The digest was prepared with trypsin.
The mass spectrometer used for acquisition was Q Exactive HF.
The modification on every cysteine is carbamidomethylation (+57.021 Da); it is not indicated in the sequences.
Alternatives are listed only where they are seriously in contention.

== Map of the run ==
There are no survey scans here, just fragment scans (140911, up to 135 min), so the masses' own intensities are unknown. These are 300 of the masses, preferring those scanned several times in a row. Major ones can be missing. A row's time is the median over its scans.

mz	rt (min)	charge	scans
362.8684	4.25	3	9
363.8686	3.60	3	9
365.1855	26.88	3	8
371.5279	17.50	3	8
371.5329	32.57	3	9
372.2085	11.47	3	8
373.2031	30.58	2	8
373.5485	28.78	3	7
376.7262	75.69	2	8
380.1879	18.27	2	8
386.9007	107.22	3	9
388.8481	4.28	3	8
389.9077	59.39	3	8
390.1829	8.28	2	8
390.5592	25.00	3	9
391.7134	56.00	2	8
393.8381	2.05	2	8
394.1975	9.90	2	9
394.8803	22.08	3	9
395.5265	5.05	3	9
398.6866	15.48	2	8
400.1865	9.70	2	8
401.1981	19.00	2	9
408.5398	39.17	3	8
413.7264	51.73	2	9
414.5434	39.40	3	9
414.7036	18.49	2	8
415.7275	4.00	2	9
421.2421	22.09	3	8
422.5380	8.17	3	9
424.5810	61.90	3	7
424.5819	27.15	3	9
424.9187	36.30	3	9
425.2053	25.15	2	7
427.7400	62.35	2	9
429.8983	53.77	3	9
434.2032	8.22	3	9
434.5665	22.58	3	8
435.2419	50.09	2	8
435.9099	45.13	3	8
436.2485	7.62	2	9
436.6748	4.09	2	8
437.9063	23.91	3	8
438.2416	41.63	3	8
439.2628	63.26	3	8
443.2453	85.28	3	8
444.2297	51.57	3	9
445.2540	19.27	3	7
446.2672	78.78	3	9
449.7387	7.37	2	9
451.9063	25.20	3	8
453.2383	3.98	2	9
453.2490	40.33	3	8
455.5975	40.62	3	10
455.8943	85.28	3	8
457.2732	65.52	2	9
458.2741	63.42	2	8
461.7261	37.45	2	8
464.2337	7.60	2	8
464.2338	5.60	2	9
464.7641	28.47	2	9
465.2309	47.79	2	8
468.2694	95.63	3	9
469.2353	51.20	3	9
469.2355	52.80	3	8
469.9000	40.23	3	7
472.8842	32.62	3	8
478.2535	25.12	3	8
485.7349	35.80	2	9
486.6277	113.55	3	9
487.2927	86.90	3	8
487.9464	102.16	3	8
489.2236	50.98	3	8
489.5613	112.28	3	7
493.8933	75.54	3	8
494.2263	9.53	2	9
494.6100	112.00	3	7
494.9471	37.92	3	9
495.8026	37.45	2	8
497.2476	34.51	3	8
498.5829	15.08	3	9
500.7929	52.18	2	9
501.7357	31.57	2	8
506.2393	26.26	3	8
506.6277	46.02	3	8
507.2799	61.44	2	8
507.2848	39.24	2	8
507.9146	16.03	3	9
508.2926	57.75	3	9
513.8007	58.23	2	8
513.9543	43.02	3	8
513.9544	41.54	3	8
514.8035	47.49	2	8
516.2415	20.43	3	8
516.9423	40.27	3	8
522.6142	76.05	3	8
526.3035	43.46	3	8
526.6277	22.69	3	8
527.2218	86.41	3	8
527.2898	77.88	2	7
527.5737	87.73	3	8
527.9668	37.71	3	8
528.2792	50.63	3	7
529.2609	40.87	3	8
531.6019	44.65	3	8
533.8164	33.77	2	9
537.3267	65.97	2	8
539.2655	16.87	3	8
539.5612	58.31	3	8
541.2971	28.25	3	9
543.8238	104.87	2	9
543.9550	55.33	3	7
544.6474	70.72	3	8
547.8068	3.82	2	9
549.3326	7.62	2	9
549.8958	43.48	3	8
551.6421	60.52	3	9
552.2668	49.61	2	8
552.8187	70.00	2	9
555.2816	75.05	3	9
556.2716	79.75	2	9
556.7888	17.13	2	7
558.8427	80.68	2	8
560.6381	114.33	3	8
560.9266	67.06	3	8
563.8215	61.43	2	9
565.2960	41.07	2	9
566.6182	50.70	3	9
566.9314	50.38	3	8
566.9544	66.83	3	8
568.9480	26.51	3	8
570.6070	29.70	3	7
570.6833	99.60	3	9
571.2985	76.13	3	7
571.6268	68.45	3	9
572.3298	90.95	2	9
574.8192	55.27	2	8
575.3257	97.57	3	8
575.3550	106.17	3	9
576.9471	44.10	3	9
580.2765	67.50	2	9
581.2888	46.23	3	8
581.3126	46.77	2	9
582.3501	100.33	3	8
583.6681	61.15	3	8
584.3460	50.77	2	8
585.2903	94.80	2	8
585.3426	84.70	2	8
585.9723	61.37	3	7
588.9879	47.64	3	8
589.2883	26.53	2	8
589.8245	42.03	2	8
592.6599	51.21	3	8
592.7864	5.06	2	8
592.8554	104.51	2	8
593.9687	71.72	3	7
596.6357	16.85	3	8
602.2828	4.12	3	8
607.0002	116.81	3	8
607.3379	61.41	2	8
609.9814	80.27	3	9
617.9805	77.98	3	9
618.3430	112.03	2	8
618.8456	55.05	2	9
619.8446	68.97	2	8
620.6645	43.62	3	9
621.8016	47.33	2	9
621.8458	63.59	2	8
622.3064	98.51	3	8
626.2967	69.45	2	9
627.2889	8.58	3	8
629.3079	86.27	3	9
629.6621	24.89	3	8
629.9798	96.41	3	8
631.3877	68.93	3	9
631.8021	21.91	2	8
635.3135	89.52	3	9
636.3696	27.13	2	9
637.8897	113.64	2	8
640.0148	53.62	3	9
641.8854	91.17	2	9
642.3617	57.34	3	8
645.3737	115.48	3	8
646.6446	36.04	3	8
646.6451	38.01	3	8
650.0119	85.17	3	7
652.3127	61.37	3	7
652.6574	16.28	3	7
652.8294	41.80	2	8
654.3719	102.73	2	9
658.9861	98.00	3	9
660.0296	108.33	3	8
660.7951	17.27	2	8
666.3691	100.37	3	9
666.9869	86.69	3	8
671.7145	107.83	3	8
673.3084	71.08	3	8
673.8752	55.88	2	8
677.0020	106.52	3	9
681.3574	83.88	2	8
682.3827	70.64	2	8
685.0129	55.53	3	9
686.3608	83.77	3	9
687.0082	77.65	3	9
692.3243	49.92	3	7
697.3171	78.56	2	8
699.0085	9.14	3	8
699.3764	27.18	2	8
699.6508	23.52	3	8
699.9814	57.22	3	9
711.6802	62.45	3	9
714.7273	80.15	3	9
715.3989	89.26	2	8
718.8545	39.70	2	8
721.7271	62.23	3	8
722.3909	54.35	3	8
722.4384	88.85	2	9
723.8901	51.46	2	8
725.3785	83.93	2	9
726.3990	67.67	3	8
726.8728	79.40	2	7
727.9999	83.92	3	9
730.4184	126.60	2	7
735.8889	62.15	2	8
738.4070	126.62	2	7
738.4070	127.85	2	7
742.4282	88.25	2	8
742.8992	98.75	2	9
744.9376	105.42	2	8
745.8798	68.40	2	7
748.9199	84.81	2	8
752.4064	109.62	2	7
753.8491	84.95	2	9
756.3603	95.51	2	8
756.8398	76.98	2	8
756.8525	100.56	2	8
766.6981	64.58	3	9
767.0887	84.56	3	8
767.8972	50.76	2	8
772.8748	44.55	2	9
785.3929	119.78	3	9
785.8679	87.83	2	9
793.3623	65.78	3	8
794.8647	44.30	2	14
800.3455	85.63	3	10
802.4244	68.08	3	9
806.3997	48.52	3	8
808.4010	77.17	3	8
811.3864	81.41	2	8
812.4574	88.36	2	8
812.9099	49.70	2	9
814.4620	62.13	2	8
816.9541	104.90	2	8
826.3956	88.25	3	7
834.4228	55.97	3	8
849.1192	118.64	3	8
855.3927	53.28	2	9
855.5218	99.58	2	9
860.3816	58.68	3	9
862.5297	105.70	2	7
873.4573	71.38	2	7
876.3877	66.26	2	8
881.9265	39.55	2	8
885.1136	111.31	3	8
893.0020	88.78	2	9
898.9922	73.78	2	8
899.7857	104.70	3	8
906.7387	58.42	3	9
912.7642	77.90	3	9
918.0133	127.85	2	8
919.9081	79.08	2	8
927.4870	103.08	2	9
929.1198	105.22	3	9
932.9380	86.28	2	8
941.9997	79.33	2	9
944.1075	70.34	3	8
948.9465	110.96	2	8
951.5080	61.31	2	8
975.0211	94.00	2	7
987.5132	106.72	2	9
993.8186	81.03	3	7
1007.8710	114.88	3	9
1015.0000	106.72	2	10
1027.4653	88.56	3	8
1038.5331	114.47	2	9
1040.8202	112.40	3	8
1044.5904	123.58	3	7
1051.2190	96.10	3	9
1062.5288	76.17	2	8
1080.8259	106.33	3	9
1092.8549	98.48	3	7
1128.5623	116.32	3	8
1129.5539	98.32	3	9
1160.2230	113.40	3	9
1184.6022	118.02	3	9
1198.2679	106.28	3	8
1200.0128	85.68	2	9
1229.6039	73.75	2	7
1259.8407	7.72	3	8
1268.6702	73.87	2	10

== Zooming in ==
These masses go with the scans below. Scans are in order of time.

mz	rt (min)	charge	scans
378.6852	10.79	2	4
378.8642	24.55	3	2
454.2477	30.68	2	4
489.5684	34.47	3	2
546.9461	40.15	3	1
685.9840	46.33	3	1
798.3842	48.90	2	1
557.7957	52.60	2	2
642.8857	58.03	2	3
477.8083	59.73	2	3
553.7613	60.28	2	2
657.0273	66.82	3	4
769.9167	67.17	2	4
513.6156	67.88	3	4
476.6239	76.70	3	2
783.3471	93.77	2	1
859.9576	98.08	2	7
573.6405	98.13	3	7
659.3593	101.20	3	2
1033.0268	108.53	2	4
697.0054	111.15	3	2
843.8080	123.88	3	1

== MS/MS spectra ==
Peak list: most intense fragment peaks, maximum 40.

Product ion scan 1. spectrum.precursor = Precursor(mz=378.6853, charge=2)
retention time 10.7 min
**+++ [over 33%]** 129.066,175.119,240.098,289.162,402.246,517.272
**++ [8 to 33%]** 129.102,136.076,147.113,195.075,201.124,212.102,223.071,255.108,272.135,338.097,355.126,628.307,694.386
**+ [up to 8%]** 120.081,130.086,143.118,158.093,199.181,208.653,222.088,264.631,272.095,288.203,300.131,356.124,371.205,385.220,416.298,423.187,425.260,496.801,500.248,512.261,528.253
Call: [-17.0265]-QAGDLGGR
Confidence in the match: 70%
Alternative assignments: something else 30%
Labelled peaks:
ion	m/z
y1	175.119
y3	289.162
y4	402.246
y5	517.272
b3	240.098
b4	355.126
y1-NH3	158.093
y3-NH3	272.135
y4-NH3	385.220
y5-NH3	500.248
y7-NH3	628.307
b3-H2O	222.088
b3-NH3	223.071
b4-NH3	338.097
a3	212.102
int. AG	129.066

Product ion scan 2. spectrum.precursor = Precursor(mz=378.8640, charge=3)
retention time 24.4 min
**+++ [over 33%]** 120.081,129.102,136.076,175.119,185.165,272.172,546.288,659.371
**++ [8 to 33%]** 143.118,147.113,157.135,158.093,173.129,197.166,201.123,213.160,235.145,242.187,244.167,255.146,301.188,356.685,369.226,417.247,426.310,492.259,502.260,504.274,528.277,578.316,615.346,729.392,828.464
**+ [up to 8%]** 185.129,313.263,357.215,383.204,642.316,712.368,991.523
Call: KIDFETEPR
Confidence in the match: 95%
Labelled peaks:
ion	m/z
y1	175.119
y2	272.172
y4	502.260
b2	242.187
b3	357.215
b4	504.274
y1-NH3	158.093
y2-NH3	255.146
y3-H2O	383.204
imm. F	120.081

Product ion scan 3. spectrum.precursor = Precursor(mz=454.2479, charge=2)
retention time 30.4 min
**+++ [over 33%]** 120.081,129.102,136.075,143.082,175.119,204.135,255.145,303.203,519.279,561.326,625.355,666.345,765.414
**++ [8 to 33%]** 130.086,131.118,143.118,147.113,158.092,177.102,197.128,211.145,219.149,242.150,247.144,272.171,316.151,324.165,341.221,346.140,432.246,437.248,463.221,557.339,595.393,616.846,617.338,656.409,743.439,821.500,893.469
Call: AAVFSEVGK
Confidence in the match: 99%
Labelled peaks:
ion	m/z
y1	147.113
y2	204.135
y3	303.203
y4	432.246
y5	519.279
y6	666.345
y7	765.414
b2	143.082
b3	242.150
y1-H2O	129.102
y1-NH3	130.086
int. VF-CO	219.149
int. VF	247.144
int. SEV	316.151
int. VFSE	463.221
imm. F	120.081

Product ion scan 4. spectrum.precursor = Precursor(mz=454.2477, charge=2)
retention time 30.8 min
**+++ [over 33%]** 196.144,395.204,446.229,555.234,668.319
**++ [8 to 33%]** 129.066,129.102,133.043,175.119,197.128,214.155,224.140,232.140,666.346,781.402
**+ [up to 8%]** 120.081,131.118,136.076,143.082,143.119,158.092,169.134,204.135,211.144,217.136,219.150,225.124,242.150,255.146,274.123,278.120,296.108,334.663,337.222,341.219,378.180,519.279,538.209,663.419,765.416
The same precursor as scan 3 and at about the same time. Shared peaks include scan 3's b2, b3, y2, y5, y6 and y7.
Call: AAVFSEVGK
Confidence in the match: 98%
Labelled peaks:
ion	m/z
y2	204.135
y5	519.279
y6	666.346
y7	765.416
b2	143.082
b3	242.150
y1-H2O	129.102
b3-H2O	224.140
a3	214.155
imm. F	120.081

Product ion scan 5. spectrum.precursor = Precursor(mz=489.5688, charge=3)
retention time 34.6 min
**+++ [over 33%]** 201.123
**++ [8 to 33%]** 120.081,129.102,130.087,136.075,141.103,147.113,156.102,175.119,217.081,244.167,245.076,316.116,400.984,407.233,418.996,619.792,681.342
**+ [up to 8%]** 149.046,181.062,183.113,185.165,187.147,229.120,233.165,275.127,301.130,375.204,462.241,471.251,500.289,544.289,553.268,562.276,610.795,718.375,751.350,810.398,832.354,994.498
Call: DIDEALEHHYPK
Confidence in the match: 99%
Labelled peaks:
ion	m/z
y1	147.113
y2	244.167
y3	407.233
y4	544.289
y5	681.342
y6	810.398
y7^2	462.241
y8	994.498
y9^2	562.276
y10^2	619.792
b2	229.120
y1-H2O	129.102
y1-NH3	130.087
y9-H2O^2	553.268
y10-H2O^2	610.795
a2	201.123
int. DE-CO	217.081
int. DE	245.076
int. HH	275.127
int. HY	301.130
int. DEA	316.116
imm. Y	136.075

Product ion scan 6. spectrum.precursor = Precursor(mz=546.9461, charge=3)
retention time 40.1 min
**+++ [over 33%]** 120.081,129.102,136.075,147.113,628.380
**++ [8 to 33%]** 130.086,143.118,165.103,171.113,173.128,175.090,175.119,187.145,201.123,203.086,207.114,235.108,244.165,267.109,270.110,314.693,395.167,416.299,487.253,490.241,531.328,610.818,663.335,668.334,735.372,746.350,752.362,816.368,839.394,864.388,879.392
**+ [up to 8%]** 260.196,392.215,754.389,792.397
Call: EHQISPGDFPDIKR
Confidence in the match: 99%
Labelled peaks:
ion	m/z
y1	175.119
y3	416.299
y4	531.328
y5	628.380
y5^2	314.693
b2	267.109
b3	395.167
b8	864.388
b4-H2O	490.241
int. PGD	270.110
imm. F	120.081

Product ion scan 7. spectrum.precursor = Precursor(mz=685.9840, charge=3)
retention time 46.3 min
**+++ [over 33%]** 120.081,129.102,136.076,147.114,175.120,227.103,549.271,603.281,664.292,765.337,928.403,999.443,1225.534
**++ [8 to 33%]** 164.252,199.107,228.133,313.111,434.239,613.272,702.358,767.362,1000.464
Call: no peptide assigned

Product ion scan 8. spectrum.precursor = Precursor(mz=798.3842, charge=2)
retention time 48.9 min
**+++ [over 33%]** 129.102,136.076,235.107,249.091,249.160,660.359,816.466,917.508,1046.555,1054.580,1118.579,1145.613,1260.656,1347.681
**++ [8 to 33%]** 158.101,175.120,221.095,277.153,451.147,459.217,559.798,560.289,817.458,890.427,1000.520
Call: M[+15.9949]TSDVETNIVSVER
Confidence in the match: 99%
Labelled peaks:
ion	m/z
y1	175.120
y7	816.466
y8	917.508
y9	1046.555
y10	1145.613
y11	1260.656
y12	1347.681
b2	249.091
b4	451.147
a2	221.095

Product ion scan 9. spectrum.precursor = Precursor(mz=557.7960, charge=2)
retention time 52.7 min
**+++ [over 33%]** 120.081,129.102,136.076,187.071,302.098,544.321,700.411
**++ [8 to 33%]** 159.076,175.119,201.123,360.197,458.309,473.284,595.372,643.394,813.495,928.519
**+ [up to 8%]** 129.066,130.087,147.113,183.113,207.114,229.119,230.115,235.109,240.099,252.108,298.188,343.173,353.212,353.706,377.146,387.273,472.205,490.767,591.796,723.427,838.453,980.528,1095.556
Call: DADIGVALANR
Confidence in the match: 99%
Labelled peaks:
ion	m/z
y1	175.119
y3	360.197
y4	473.284
y5	544.321
y6	643.394
y7	700.411
y8	813.495
y9	928.519
b2	187.071
b3	302.098
b5	472.205
y3-NH3	343.173
a2	159.076
int. DI-CO	201.123
int. DI	229.119

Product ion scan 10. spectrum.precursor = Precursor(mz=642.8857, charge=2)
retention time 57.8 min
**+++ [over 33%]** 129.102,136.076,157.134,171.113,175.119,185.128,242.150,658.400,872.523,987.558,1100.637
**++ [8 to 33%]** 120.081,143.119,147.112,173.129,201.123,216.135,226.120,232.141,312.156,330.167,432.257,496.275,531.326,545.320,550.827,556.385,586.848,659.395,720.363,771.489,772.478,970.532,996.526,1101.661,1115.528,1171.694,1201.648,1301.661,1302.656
Call: LAIDTIINQKR
Confidence in the match: 50%
Alternative assignments: IAIDTIINQKR 50%
The I/L forms fit the peaks equally well.
Labelled peaks under the best match:
ion	m/z
y1	175.119
y4	545.320
y5	658.400
y6	771.489
y7	872.523
y8	987.558
y9	1100.637
y9^2	550.827
y10	1171.694
b2	185.128
y8-NH3	970.532
b5-H2O	496.275
a2	157.134
int. IDT-H2O	312.156
int. IDT	330.167

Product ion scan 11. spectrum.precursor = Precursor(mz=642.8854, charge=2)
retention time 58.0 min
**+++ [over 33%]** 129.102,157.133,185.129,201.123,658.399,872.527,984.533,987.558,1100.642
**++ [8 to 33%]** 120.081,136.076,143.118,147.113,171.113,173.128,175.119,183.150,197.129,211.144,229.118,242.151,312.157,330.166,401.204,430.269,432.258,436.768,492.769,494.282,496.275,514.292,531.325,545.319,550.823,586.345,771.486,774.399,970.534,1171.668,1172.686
Call: LAIDTIINQKR
Confidence in the match: 50%
Alternative assignments: IAIDTIINQKR 50%
The I/L forms fit the peaks equally well.
Labelled peaks under the best match:
ion	m/z
y1	175.119
y4	545.319
y5	658.399
y6	771.486
y7	872.527
y7^2	436.768
y8	987.558
y8^2	494.282
y9	1100.642
y9^2	550.823
y10	1171.668
y10^2	586.345
b2	185.129
b5	514.292
y8-NH3	970.534
b5-H2O	496.275
a2	157.133
int. ID-CO	201.123
int. ID	229.118
int. IDT-H2O	312.157
int. IDT	330.166
int. AIDT	401.204

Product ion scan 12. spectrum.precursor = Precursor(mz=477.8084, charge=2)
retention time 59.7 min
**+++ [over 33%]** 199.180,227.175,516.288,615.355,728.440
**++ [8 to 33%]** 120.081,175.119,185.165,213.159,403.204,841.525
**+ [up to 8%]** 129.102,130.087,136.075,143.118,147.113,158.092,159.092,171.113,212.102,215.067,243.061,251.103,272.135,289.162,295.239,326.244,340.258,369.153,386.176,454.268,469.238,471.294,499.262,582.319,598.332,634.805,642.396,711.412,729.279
Call: LLIVLNNR
Confidence in the match: 99%
Labelled peaks:
ion	m/z
y1	175.119
y2	289.162
y3	403.204
y4	516.288
y5	615.355
y6	728.440
y7	841.525
b2	227.175
b3	340.258
y1-NH3	158.092
y2-NH3	272.135
y3-NH3	386.176
y4-NH3	499.262
y5-NH3	598.332
y6-NH3	711.412
a2	199.180
int. IV-CO	185.165
int. IV	213.159
int. LIV	326.244

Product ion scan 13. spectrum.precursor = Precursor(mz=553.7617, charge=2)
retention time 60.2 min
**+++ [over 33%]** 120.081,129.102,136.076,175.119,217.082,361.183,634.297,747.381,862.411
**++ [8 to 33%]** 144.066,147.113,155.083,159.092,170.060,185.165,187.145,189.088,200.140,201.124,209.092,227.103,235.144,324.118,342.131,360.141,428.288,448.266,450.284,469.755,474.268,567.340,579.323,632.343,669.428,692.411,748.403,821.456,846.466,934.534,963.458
Call: [+42.0106]-TTDICIGER
Confidence in the match: 99%
Labelled peaks:
ion	m/z
y1	175.119
y3	361.183
y4	474.268
y5	634.297
y6	747.381
y7	862.411
y8	963.458
b1	144.066
b3	360.141
b2-H2O	227.103
b3-H2O	342.131

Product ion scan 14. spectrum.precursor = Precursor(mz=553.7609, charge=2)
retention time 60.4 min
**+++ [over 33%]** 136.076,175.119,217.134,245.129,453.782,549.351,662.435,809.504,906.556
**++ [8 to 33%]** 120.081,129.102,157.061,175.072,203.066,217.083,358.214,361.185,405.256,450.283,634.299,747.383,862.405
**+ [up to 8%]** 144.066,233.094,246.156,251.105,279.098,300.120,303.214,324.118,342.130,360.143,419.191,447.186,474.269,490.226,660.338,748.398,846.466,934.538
The same precursor as scan 13 and at about the same time. The peaks in common include scan 13's b1, b3, y1, y3, y4, y5, y6 and y7.
Call: [+42.0106]-TTDICIGER
Confidence in the match: 90%
Labelled peaks:
ion	m/z
y1	175.119
y3	361.185
y4	474.269
y5	634.299
y6	747.383
y7	862.405
b1	144.066
b3	360.143
b3-H2O	342.130

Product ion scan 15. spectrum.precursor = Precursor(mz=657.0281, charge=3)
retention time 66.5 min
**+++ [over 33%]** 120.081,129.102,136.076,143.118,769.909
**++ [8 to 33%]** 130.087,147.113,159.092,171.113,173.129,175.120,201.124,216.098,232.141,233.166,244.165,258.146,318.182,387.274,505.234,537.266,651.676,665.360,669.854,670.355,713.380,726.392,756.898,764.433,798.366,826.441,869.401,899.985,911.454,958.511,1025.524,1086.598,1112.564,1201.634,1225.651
Call: GLFISIHDKGHVYDVIR
Confidence in the match: 99%
Labelled peaks:
ion	m/z
y1	175.120
y3	387.274
y5	665.360
y6	764.433
y8	958.511
y9	1086.598
y10	1201.634
y11^2	669.854
y12^2	726.392
y13^2	769.909
y14^2	826.441
y15^2	899.985
b2	171.113
b3	318.182
a2	143.118
int. IS-CO	173.129
int. IS	201.124
imm. F	120.081
imm. Y	136.076
y11^2 isotope	670.355

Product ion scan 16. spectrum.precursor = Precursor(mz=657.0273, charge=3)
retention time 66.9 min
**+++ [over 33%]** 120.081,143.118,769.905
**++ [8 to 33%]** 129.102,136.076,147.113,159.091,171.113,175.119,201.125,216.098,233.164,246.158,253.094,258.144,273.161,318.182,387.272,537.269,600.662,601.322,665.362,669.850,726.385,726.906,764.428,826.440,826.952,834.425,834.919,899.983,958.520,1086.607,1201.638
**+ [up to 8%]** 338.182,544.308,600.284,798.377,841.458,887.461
The same precursor as scan 15 and at about the same time. The peaks in common include scan 15's y6, y8, y9, y10, y11^2, y12^2, y13^2 and y15^2.
Call: GLFISIHDKGHVYDVIR
Confidence in the match: 99%
Labelled peaks:
ion	m/z
y1	175.119
y3	387.272
y5	665.362
y6	764.428
y8	958.520
y9	1086.607
y10	1201.638
y10^2	601.322
y11^2	669.850
y12^2	726.385
y13^2	769.905
y15^2	899.983
b2	171.113
b3	318.182
a2	143.118
int. IS	201.125
int. HD	253.094
int. SIH	338.182
imm. F	120.081
imm. Y	136.076

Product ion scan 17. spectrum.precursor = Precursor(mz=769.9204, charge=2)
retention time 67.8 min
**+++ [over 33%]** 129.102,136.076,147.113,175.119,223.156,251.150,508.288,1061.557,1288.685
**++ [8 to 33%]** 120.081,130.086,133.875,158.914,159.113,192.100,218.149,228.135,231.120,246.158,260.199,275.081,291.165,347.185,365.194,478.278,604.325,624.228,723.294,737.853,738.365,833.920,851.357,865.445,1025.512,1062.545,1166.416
Call: HLNLPVFNSVAEAK
Confidence in the match: 99%
Labelled peaks:
ion	m/z
y1	147.113
y2	218.149
y6	604.325
y8	865.445
y10	1061.557
y12	1288.685
b2	251.150
b3	365.194
b4	478.278
y1-H2O	129.102
y1-NH3	130.086
b3-H2O	347.185
a2	223.156
int. LN	228.135
imm. F	120.081

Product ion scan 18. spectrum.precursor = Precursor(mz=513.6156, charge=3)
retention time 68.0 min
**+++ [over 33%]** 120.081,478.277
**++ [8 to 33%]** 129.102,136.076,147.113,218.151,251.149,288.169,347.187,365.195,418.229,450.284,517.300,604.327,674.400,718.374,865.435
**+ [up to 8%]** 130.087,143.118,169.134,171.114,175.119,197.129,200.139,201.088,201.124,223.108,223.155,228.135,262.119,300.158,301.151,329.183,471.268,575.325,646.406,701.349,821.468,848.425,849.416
The same neutral mass as scan 17, in a different charge state and at about the same time. Shared peaks include that scan's b2, b3, b4, y1, y2, y6 and y8.
Call: HLNLPVFNSVAEAK
Confidence in the match: 99%
Labelled peaks:
ion	m/z
y1	147.113
y2	218.151
y3	347.187
y4	418.229
y5	517.300
y6	604.327
y7	718.374
y8	865.435
b2	251.149
b3	365.195
b4	478.277
b5	575.325
b5^2	288.169
b6	674.400
b7	821.468
y1-H2O	129.102
y1-NH3	130.087
y2-H2O	200.139
y2-NH3	201.124
y3-H2O	329.183
y7-NH3	701.349
y8-NH3	848.425
a2	223.155
a4	450.284
a6	646.406
int. VA-CO	143.118
int. PV-CO	169.134
int. VA	171.114
int. PV	197.129
int. AE	201.088
int. LN	228.135
int. FN	262.119
int. VAE	300.158
int. NSV	301.151
imm. F	120.081

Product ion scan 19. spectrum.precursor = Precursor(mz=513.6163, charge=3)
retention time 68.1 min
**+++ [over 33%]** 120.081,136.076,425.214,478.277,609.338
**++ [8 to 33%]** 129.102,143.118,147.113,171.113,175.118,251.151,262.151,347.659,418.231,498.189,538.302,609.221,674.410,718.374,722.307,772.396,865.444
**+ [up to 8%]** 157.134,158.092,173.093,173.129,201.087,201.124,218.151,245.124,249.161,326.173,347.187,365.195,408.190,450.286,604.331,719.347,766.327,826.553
The same neutral mass as scan 17, at another charge and at about the same time. Recurring here: scan 17's b2, b3, b4, y1, y2, y6 and y8.
Call: HLNLPVFNSVAEAK
Confidence in the match: 99%
Labelled peaks:
ion	m/z
y1	147.113
y2	218.151
y4	418.231
y6	604.331
y7	718.374
y8	865.444
b2	251.151
b3	365.195
b4	478.277
y1-H2O	129.102
y2-NH3	201.124
a4	450.286
imm. F	120.081

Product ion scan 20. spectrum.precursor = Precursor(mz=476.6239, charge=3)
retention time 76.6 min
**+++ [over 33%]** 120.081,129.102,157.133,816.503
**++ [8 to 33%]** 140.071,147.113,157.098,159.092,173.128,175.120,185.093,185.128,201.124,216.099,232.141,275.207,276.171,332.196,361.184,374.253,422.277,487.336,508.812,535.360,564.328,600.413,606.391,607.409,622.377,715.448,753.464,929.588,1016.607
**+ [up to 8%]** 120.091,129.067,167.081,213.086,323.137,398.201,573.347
Call: AIVGASLTDILAKR
Confidence in the match: 99%
Labelled peaks:
ion	m/z
y1	175.120
y3	374.253
y4	487.336
y5	600.413
y6	715.448
y7	816.503
y8	929.588
y9	1016.607
y9^2	508.812
y12^2	622.377
b2	185.128
y11-NH3^2	564.328
a2	157.133
int. GAS	216.099

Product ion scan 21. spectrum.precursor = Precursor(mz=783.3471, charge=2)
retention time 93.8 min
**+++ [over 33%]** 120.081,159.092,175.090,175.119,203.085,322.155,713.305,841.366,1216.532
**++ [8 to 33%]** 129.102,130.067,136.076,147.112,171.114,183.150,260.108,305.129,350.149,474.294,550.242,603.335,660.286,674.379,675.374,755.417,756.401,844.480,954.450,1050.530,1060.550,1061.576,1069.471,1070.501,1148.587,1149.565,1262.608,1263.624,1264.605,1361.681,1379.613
Call: WYFDLQYGGCTR
Confidence in the match: 99%
Labelled peaks:
ion	m/z
y1	175.119
y5	550.242
y6	713.305
y7	841.366
y8	954.450
y9	1069.471
y10	1216.532
y11	1379.613
b2	350.149
a2	322.155
imm. F	120.081
imm. Y	136.076
imm. W	159.092

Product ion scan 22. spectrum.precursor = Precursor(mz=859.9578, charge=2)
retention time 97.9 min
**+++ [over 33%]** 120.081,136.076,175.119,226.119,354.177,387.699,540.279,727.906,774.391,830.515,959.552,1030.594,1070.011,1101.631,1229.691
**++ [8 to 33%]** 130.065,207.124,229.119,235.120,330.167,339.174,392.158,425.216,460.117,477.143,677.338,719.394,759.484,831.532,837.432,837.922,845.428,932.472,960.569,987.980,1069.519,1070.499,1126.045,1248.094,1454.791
Call: YTPQQAAEATVLALSR
Confidence in the match: 99%
Labelled peaks:
ion	m/z
y1	175.119
y7	759.484
y8	830.515
y9	959.552
y10	1030.594
y11	1101.631
y12	1229.691
y14	1454.791
y14^2	727.906
y14-NH3^2	719.394
int. PQQ	354.177
int. PQQA	425.216
imm. Y	136.076

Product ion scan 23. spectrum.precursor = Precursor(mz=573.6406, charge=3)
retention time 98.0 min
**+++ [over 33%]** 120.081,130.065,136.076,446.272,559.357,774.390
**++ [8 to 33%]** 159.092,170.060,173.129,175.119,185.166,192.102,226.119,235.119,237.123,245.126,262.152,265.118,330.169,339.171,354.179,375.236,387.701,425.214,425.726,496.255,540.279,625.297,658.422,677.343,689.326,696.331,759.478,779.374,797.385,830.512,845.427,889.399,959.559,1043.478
Same neutral mass as scan 22, at another charge and at about the same time. The peaks in common include scan 22's y1, y7, y8 and y9.
Call: YTPQQAAEATVLALSR
Confidence in the match: 99%
Labelled peaks:
ion	m/z
y1	175.119
y2	262.152
y3	375.236
y4	446.272
y5	559.357
y6	658.422
y7	759.478
y8	830.512
y9	959.559
b2	265.118
b6	689.326
b8	889.399
y2-NH3	245.126
b10-H2O	1043.478
a2	237.123
int. PQ	226.119
int. PQQ	354.179
int. PQQA	425.214
int. PQQAA	496.255
int. PQQAAE	625.297
imm. Y	136.076

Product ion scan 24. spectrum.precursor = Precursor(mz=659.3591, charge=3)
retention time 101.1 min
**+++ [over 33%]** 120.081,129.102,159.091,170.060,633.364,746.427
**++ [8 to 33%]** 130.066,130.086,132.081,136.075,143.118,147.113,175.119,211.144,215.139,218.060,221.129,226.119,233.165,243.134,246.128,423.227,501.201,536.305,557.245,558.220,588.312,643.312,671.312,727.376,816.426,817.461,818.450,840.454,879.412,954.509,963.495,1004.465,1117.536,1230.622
Call: IPKELYEDELIPLFEK
Confidence in the match: 90%
Labelled peaks:
ion	m/z
y1	147.113
y3	423.227
y4	536.305
y5	633.364
b2	211.144
b9	1117.536
b10	1230.622
y1-H2O	129.102
y1-NH3	130.086
y2-NH3^2	130.066
imm. F	120.081
imm. Y	136.075

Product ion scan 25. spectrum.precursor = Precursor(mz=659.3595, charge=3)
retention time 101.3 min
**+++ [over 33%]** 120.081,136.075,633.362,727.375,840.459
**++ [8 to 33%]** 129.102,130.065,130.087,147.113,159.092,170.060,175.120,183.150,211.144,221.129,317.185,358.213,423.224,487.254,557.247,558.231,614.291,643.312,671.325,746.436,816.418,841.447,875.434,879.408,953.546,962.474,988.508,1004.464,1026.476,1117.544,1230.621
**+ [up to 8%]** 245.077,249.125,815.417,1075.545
The same precursor as scan 24 and at about the same time. Shared peaks include scan 24's b2, b9, b10, y1, y3 and y5.
Call: IPKELYEDELIPLFEK
Confidence in the match: 90%
Labelled peaks:
ion	m/z
y1	147.113
y3	423.224
y5	633.362
y5^2	317.185
y6	746.436
b2	211.144
b8	988.508
b9	1117.544
b10	1230.621
y1-H2O	129.102
y1-NH3	130.087
a2	183.150
int. ED	245.077
int. PLF	358.213
int. PLFE	487.254
imm. F	120.081
imm. Y	136.075

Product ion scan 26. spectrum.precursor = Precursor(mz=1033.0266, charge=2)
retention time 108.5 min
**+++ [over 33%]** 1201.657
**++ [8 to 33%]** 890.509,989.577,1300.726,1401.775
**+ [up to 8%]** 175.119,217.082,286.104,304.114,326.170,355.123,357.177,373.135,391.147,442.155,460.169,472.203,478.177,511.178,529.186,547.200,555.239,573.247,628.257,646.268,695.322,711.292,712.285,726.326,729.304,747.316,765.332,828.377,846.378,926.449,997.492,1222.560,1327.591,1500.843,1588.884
Call: no reliable match

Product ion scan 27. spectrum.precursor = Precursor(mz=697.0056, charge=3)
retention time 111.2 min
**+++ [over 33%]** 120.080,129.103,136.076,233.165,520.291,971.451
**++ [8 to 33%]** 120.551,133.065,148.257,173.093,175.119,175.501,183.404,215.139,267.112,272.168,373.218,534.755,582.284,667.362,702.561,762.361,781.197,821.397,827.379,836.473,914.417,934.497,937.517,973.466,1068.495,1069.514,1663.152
Call: LFFFHELSPGSCFFTPR
Confidence in the match: 99%
Labelled peaks:
ion	m/z
y1	175.119
y2	272.168
y3	373.218
y4	520.291
y5	667.362
y6	827.379
y7	914.417
y8	971.451
y9	1068.495
y9^2	534.755
b6	821.397
b7	934.497
a2	233.165
int. HE	267.112
imm. F	120.080

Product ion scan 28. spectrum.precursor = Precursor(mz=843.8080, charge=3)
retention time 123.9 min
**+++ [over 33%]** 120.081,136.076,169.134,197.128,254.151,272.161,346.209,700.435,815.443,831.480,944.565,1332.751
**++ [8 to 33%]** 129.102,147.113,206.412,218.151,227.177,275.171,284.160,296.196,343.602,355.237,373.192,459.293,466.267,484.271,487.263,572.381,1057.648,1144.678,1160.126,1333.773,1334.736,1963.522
Call: GTLMELGISPVVTSSLIMQLLAGAK
Confidence in the match: 99%
Labelled peaks:
ion	m/z
y1	147.113
y2	218.151
y3	275.171
y4	346.209
y5	459.293
y6	572.381
y7	700.435
y8	831.480
y9	944.565
y10	1057.648
y11	1144.678
y13	1332.751
b3	272.161
b8	815.443
y1-H2O	129.102
b3-H2O	254.151
int. PV-CO	169.134
int. PV	197.128
int. LI	227.177
int. SPV	284.160
int. PVV	296.196
int. QLL	355.237
int. IMQ	373.192
int. LMEL	487.263

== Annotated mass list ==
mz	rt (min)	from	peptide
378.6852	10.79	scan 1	[-17.0265]-QAGDLGGR (uncertain)
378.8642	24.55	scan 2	KIDFETEPR
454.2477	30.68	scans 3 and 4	AAVFSEVGK
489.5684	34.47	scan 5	DIDEALEHHYPK
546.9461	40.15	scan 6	EHQISPGDFPDIKR
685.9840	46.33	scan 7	not assigned
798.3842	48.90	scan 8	M[+15.9949]TSDVETNIVSVER
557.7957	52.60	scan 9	DADIGVALANR
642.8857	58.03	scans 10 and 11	LAIDTIINQKR (I or L uncertain)
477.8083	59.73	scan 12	LLIVLNNR
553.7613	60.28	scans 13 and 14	[+42.0106]-TTDICIGER
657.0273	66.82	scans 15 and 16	GLFISIHDKGHVYDVIR
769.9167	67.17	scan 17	HLNLPVFNSVAEAK
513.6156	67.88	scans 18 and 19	HLNLPVFNSVAEAK
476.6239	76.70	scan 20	AIVGASLTDILAKR
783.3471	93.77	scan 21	WYFDLQYGGCTR
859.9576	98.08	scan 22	YTPQQAAEATVLALSR
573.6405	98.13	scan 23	YTPQQAAEATVLALSR
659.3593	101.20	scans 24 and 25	IPKELYEDELIPLFEK
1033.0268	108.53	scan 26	not assigned
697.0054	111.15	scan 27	LFFFHELSPGSCFFTPR
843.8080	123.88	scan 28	GTLMELGISPVVTSSLIMQLLAGAK